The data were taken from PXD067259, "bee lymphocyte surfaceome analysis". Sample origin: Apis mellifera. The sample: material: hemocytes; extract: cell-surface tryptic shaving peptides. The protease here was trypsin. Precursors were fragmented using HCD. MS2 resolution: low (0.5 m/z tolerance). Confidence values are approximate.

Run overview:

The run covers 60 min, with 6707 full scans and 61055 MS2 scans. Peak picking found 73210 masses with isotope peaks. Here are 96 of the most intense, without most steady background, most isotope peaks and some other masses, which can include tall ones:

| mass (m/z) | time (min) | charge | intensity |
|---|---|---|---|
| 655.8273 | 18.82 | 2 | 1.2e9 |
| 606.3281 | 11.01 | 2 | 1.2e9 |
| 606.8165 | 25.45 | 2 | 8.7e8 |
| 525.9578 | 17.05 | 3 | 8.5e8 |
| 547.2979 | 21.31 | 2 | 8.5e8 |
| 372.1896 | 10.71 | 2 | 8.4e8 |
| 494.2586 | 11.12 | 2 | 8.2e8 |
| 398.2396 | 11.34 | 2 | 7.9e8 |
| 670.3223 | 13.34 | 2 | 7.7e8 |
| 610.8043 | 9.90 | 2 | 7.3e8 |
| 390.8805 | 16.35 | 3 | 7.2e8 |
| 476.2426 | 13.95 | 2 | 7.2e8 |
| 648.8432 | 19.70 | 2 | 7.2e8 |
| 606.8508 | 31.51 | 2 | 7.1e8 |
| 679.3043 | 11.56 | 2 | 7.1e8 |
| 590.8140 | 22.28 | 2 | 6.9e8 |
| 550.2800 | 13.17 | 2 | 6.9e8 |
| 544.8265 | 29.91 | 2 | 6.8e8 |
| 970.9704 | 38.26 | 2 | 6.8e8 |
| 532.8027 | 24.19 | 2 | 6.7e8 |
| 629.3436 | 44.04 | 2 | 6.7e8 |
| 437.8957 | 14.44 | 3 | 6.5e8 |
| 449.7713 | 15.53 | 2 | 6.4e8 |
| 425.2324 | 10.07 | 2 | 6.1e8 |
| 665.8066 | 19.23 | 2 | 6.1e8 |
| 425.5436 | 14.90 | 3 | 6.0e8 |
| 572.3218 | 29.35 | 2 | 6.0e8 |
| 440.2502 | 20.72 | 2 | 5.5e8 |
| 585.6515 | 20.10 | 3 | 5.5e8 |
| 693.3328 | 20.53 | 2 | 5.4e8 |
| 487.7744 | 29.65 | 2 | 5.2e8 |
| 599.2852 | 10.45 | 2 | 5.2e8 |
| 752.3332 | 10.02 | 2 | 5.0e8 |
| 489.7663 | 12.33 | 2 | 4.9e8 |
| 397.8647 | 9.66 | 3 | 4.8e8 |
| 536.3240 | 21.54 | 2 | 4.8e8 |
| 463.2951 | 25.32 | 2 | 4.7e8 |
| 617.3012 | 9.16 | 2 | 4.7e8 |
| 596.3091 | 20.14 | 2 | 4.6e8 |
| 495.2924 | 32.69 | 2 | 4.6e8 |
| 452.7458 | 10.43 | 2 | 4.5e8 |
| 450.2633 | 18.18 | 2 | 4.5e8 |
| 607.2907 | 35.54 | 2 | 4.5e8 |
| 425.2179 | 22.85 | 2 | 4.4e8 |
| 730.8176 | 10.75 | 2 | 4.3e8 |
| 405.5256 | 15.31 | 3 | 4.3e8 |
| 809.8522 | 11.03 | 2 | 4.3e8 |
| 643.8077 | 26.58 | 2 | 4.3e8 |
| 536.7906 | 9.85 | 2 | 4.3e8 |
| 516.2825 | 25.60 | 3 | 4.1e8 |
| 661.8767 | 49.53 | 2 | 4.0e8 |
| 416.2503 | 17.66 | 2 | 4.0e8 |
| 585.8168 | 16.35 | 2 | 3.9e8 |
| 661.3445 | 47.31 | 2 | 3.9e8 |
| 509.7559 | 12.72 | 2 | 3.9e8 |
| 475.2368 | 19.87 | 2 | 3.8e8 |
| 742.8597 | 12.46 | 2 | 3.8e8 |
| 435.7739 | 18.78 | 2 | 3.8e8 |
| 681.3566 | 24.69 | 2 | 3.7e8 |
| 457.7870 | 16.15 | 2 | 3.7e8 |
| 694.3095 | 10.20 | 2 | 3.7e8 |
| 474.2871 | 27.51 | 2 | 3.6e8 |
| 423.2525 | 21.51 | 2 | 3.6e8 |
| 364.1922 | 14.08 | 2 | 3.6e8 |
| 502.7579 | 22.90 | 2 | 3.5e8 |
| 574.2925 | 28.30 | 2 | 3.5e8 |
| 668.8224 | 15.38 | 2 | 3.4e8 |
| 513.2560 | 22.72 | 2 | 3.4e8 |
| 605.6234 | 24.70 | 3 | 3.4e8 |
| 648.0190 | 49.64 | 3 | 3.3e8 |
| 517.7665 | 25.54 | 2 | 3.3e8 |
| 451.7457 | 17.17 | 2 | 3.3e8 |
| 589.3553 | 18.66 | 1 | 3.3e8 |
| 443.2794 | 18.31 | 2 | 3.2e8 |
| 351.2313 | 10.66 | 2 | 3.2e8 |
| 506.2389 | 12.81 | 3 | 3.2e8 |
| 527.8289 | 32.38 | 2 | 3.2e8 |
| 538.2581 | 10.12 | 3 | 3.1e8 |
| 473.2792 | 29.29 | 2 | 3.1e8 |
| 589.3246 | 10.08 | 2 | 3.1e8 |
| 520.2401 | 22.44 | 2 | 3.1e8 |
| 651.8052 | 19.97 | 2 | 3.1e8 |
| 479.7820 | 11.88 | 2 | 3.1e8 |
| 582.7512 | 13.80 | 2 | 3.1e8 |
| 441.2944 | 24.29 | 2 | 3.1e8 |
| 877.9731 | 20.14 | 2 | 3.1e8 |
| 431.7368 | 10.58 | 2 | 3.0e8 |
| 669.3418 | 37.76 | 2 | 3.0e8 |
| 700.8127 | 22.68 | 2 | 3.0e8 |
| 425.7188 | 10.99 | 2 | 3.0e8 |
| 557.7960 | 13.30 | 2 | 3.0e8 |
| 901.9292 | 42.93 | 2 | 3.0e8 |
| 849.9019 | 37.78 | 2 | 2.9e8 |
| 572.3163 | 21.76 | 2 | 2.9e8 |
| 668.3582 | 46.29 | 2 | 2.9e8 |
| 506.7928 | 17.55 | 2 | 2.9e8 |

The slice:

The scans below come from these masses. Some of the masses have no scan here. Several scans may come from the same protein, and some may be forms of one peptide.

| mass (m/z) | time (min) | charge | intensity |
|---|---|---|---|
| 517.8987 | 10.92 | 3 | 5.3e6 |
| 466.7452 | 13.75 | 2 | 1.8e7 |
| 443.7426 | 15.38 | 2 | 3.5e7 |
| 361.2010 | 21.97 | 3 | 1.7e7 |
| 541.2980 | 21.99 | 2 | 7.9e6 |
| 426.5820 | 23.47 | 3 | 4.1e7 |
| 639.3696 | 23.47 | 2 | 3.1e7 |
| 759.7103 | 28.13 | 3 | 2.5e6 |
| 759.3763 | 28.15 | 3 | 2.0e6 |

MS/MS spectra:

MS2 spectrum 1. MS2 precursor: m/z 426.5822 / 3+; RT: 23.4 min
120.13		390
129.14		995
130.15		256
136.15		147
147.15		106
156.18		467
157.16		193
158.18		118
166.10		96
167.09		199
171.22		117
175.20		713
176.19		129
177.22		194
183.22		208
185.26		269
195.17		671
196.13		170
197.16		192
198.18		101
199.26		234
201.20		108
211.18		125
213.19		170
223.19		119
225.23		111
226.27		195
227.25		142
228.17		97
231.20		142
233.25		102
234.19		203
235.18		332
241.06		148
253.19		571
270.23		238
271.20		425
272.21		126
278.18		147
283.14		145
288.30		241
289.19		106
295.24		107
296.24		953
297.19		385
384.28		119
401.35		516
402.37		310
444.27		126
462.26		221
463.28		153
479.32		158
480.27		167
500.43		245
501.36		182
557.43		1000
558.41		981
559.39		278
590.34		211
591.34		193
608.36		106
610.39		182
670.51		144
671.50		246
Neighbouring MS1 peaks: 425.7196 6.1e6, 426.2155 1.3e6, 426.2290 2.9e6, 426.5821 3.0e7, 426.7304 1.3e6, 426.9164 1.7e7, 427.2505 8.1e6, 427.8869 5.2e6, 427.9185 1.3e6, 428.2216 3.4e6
Best hit: GHTPSQIGVILR (0.99)
Ions assigned:
* 175.20 = y1
* 195.17 = b2
* 197.16 = b4++
* 270.23 = y2-H2O
* 278.18 = b3-H2O
* 288.30 = y2
* 296.24 = b3
* 384.28 = y3-NH3
* 401.35 = y3
* 462.26 = b5-H2O
* 480.27 = b5
* 500.43 = y4
* 557.43 = y5
* 590.34 = b6-H2O
* 608.36 = b6
* 670.51 = y6

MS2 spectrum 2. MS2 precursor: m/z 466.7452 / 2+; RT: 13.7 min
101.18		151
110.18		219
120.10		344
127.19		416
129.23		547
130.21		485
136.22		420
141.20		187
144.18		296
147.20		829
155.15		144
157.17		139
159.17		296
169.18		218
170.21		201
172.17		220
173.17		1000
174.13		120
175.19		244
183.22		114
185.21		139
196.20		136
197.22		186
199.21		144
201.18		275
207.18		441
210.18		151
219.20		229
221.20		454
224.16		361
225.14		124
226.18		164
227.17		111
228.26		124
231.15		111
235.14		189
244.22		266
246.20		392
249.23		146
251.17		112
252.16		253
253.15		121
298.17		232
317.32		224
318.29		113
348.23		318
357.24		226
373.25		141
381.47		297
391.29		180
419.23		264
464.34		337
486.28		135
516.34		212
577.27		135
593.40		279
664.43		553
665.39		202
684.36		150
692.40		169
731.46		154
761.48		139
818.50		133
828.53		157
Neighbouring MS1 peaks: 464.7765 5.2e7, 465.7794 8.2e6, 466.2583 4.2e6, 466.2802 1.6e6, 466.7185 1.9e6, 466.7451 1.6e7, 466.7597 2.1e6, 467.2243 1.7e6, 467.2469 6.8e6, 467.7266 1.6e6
Best hit: AFVEQNPK (0.60)
Ions assigned:
* 120.10 = imm(F)
* 129.23 = y1-H2O
* 147.20 = y1
* 201.18 = b2-H2O
* 219.20 = b2
* 226.18 = y2-H2O
* 244.22 = y2
* 486.28 = y4

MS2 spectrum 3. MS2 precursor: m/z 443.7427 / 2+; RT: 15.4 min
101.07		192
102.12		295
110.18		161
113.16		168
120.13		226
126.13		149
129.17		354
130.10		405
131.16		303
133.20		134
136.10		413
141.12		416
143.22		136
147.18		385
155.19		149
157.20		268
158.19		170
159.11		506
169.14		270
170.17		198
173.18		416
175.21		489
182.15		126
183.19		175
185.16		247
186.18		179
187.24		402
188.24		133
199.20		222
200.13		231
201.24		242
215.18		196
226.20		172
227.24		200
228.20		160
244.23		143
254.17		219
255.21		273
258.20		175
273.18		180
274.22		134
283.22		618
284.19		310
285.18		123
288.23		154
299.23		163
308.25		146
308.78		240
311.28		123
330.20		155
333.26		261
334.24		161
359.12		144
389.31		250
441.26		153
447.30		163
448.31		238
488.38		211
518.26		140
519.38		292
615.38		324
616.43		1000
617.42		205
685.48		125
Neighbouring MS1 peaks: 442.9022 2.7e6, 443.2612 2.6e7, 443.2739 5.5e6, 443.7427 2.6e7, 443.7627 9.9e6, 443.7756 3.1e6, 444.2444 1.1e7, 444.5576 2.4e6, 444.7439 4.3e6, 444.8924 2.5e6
Best hit: GTLPANWK (0.95)
Ions assigned:
* 129.17 = y1-H2O
* 141.12 = b2-H2O
* 147.18 = y1
* 244.23 = a3
* 254.17 = b3-H2O
* 333.26 = y2
* 447.30 = y3
* 518.26 = y4
* 615.38 = y5

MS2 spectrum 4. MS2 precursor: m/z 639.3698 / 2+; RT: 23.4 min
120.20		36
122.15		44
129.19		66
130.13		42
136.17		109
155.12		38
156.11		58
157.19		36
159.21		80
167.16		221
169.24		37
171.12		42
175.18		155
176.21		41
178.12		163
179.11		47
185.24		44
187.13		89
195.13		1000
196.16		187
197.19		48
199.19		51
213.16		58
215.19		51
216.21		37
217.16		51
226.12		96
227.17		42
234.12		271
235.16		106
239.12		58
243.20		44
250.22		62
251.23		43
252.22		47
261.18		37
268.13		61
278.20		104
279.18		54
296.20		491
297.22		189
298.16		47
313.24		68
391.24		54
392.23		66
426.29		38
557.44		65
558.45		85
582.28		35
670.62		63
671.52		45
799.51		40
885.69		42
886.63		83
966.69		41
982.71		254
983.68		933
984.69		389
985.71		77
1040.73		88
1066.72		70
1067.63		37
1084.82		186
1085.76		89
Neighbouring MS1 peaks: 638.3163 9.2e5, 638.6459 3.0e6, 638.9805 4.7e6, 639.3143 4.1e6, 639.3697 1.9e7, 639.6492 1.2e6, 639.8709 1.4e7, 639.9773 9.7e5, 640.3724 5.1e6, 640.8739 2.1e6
The same neutral mass as scan 1, at another charge and at about the same time. The peaks in common include scan 1's b2, b3, y1, y5 and y6.
Best hit: GHTPSQIGVILR (0.99)
Ions assigned:
* 167.16 = a2
* 175.18 = y1
* 178.12 = b2-NH3
* 195.13 = b2
* 268.13 = a3
* 278.20 = b3-H2O
* 296.20 = b3
* 557.44 = y5
* 670.62 = y6
* 885.69 = y8
* 982.71 = y9
* 1066.72 = y10-NH3
* 1067.63 = y10-NH3 M+1

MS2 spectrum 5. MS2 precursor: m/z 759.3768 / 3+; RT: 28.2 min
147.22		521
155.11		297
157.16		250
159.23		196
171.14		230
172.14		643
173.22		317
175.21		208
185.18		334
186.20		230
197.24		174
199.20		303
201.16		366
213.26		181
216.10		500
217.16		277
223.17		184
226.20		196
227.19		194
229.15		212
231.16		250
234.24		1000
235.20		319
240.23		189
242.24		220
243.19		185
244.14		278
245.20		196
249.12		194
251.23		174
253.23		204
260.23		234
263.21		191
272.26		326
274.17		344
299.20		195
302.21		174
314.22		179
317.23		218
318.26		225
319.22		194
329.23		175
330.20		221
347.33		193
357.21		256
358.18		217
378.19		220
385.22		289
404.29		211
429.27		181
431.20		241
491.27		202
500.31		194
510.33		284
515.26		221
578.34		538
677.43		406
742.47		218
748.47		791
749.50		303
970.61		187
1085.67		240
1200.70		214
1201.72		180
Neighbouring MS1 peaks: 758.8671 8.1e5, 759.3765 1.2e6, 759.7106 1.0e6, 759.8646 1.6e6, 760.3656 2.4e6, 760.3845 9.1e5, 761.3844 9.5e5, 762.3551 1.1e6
Best hit: TNSNYTHLPSAENVAVSSSGLK (0.90)
Ions assigned:
* 147.22 = y1
* 159.23 = y3++
* 216.10 = b2
* 242.24 = y2-H2O
* 260.23 = y2
* 299.20 = y3-H2O
* 317.23 = y3
* 404.29 = y4
* 491.27 = y5
* 578.34 = y6
* 677.43 = y7
* 748.47 = y8
* 749.50 = y8 M+1

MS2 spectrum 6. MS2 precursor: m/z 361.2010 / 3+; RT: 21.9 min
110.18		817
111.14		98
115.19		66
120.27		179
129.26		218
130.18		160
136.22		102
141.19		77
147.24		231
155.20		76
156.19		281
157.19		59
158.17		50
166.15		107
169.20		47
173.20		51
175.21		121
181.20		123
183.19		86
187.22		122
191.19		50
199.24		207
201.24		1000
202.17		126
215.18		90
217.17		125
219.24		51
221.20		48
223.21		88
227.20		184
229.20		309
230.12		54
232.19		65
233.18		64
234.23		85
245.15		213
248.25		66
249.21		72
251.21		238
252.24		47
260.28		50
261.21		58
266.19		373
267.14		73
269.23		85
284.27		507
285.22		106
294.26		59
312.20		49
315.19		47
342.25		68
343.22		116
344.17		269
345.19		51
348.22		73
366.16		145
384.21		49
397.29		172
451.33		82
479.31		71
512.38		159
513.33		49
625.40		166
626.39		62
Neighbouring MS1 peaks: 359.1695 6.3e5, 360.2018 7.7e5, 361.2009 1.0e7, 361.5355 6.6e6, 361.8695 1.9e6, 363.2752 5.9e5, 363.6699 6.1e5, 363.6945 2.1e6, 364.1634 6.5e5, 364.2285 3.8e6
Best hit: VEDILDIHK (0.99)
Ions assigned:
* 110.18 = imm(H)
* 147.24 = y1
* 199.24 = y3++
* 201.24 = a2
* 229.20 = b2 or b4++
* 266.19 = y2-H2O
* 284.27 = y2
* 343.22 = b6++
* 344.17 = b3
* 397.29 = y3
* 512.38 = y4
* 513.33 = y4 M+1
* 625.40 = y5
* 626.39 = y5 M+1

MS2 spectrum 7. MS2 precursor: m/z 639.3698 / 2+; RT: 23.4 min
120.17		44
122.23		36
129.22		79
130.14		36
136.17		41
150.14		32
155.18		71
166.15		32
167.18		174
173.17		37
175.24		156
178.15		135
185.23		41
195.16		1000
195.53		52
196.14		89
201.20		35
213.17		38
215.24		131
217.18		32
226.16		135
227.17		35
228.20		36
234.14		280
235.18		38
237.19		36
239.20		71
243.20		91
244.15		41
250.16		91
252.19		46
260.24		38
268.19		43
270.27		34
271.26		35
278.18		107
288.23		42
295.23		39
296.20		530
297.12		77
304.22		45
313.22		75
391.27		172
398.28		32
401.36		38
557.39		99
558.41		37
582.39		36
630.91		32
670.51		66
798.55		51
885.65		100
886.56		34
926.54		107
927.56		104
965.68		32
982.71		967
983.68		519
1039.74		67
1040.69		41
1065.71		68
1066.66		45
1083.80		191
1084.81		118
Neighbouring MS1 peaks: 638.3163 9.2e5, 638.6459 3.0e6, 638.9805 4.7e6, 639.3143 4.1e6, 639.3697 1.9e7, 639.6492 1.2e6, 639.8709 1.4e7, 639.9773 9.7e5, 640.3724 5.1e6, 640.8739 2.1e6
Same precursor as scan 4 and at about the same time. Recurring here: that scan's b2, b3, y1, y5, y6, y8 and y9.
Best hit: GHTPSQIGVILR (0.99)
Ions assigned:
* 167.18 = a2
* 175.24 = y1
* 178.15 = b2-NH3
* 195.16 = b2
* 268.19 = a3
* 270.27 = y2-H2O
* 271.26 = y2-NH3
* 278.18 = b3-H2O
* 288.23 = y2
* 296.20 = b3
* 401.36 = y3
* 557.39 = y5
* 558.41 = y5 M+1
* 670.51 = y6
* 798.55 = y7
* 885.65 = y8
* 886.56 = y8 M+1
* 965.68 = y9-NH3
* 982.71 = y9
* 983.68 = y9 M+1
* 1065.71 = y10-H2O
* 1083.80 = y10
* 1084.81 = y10 M+1

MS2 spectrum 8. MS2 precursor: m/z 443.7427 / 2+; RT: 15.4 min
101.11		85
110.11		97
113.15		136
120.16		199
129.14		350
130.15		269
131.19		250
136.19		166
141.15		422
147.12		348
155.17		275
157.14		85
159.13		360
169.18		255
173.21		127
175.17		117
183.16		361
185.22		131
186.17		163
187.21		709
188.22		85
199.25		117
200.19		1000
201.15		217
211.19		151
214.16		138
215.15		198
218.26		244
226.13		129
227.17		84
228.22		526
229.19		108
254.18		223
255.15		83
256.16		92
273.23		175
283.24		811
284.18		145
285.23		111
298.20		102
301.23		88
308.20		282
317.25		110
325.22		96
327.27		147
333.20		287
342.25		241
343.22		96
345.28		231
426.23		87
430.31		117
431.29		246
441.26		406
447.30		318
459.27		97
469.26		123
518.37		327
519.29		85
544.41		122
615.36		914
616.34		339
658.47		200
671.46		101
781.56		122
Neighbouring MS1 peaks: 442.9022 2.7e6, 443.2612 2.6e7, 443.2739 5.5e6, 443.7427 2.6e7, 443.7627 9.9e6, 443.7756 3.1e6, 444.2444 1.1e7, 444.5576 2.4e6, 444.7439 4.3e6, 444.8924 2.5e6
The same precursor as scan 3 and at about the same time. The peaks in common include scan 3's y1, y2, y3, y4 and y5.
Best hit: GTLPANWK (0.98)
Ions assigned:
* 129.14 = y1-H2O
* 141.15 = b2-H2O
* 147.12 = y1
* 254.18 = b3-H2O
* 308.20 = y5++
* 333.20 = y2
* 447.30 = y3
* 518.37 = y4
* 519.29 = y4 M+1
* 615.36 = y5
* 616.34 = y5 M+1

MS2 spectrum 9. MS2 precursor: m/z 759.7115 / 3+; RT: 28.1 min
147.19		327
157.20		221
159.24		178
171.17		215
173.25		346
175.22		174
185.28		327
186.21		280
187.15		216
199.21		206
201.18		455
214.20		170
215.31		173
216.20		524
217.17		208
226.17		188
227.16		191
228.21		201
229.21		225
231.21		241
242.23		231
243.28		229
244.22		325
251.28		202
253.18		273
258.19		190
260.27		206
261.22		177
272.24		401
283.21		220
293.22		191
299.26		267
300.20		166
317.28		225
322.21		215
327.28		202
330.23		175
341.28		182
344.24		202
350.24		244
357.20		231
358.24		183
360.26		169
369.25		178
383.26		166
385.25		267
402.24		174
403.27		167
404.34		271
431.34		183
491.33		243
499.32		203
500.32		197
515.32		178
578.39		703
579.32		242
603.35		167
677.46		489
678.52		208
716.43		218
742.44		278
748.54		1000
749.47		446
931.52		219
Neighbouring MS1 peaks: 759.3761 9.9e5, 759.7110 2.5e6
Best hit: TNSNYTHLPSAENVAVSSSGLK at M+1 (0.90)
Ions assigned:
* 147.19 = y1
* 216.20 = b2
* 242.23 = y2-H2O
* 260.27 = y2
* 299.26 = y3-H2O
* 317.28 = y3
* 404.34 = y4
* 491.33 = y5
* 578.39 = y6
* 579.32 = y6 M+1
* 677.46 = y7
* 678.52 = y7 M+1
* 748.54 = y8
* 749.47 = y8 M+1
* 931.52 = b8

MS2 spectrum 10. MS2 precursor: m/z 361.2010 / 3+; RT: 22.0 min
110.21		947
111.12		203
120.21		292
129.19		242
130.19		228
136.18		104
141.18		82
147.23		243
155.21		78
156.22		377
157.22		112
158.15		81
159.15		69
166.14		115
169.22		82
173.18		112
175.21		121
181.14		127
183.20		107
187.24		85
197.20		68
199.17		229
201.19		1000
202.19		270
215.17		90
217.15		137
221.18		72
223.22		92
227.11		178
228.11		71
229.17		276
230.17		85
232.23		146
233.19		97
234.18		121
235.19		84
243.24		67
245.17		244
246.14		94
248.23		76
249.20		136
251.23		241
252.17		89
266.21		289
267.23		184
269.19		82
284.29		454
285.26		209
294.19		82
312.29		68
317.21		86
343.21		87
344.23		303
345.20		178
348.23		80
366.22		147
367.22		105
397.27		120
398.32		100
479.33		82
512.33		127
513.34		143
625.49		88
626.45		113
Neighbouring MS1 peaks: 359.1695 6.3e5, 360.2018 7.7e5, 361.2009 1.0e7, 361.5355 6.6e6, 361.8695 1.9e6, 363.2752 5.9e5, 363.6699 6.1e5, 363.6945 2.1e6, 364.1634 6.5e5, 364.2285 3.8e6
The same precursor as scan 6 and at about the same time. Recurring here: that scan's b3, b6++, y1, y2, y3, y4 and y5.
Best hit: VEDILDIHK (0.99)
Ions assigned:
* 110.21 = imm(H)
* 147.23 = y1
* 201.19 = a2
* 229.17 = b2 or b4++
* 284.29 = y2
* 343.21 = b6++
* 344.23 = b3
* 397.27 = y3
* 512.33 = y4
* 625.49 = y5

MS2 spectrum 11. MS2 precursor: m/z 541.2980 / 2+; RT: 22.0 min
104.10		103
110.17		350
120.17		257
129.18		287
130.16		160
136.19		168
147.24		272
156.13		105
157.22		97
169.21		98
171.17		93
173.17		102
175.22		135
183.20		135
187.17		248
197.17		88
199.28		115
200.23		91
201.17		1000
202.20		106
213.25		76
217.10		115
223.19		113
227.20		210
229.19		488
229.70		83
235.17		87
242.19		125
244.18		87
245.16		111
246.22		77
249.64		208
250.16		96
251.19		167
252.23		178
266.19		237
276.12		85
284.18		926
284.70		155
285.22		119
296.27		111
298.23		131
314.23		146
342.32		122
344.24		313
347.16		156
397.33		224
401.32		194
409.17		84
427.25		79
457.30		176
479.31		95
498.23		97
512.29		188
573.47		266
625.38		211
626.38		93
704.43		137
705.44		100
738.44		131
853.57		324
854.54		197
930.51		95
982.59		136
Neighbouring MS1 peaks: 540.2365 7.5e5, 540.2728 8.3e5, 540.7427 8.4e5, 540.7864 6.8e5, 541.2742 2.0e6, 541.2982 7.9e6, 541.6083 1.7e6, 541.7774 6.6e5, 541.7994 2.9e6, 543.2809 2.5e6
Same neutral mass as scan 6, in a different charge state and at about the same time. Recurring here: scan 6's b3, y1, y2, y3, y4 and y5.
Best hit: VEDILDIHK (0.99)
Ions assigned:
* 110.17 = imm(H)
* 129.18 = y1-H2O
* 147.24 = y1
* 201.17 = a2
* 229.19 = b2
* 266.19 = y2-H2O
* 284.18 = y2
* 344.24 = b3
* 397.33 = y3
* 427.25 = y7++
* 457.30 = b4
* 512.29 = y4
* 625.38 = y5
* 626.38 = y5 M+1
* 738.44 = y6
* 853.57 = y7
* 854.54 = y7 M+1
* 982.59 = y8

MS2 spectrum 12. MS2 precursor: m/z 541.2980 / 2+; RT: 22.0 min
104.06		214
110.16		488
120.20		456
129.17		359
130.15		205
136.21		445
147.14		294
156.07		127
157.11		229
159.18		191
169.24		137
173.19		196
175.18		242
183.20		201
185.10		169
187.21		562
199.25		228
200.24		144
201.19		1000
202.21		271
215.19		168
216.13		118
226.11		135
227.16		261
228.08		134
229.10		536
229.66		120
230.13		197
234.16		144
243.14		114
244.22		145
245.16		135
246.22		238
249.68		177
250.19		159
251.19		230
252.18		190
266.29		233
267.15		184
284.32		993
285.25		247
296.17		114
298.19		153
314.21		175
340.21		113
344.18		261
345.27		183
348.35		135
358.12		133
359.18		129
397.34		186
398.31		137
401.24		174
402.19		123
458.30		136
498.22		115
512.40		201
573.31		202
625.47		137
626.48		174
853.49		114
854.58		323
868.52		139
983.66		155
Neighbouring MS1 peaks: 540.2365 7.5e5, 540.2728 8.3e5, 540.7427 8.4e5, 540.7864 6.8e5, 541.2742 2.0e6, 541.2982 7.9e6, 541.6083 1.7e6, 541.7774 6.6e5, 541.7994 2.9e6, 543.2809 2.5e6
Same precursor as scan 11 and at about the same time. Shared peaks include scan 11's b2, b3, y1, y2, y3, y4, y5 and y7.
Best hit: VEDILDIHK (0.99)
Ions assigned:
* 110.16 = imm(H)
* 129.17 = y1-H2O
* 147.14 = y1
* 201.19 = a2
* 229.10 = b2
* 284.32 = y2
* 344.18 = b3
* 397.34 = y3
* 512.40 = y4
* 625.47 = y5
* 853.49 = y7

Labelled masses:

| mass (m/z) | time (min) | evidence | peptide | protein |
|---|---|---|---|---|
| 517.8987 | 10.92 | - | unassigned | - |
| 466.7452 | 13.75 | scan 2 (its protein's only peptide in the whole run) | AFVEQNPK (uncertain) | Uncharacterized protein LOC411958 isoform X1 (A0A7M7M5N6), if the peptide is right (rests on one peptide) |
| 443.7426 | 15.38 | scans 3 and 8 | GTLPANWK | Small ribosomal subunit protein uS15 (A0A7M7R9U0) |
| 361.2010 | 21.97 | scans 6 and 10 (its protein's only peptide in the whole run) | VEDILDIHK | Selenoprotein F (A0A7M7R4W3) (rests on one peptide) |
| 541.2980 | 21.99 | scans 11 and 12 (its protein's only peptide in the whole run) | VEDILDIHK | Selenoprotein F (A0A7M7R4W3) (rests on one peptide) |
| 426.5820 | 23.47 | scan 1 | GHTPSQIGVILR | Small ribosomal subunit protein uS15 (A0A7M7R9U0) |
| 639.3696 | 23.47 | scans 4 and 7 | GHTPSQIGVILR | Small ribosomal subunit protein uS15 (A0A7M7R9U0) |
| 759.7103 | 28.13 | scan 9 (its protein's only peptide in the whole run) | TNSNYTHLPSAENVAVSSSGLK at M+1 | Zinc transporter ZIP9 isoform X1 (A0A7M7R6Y9) (rests on one peptide) |
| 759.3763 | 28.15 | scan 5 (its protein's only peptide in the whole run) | TNSNYTHLPSAENVAVSSSGLK | Zinc transporter ZIP9 isoform X1 (A0A7M7R6Y9) (rests on one peptide) |

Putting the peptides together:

- Scans 1, 3, 4, 7 and 8: 2 peptides of Small ribosomal subunit protein uS15 (551867, A0A7M7R9U0). These scans cover residues 44-55 and 133-140 of its 151 residues.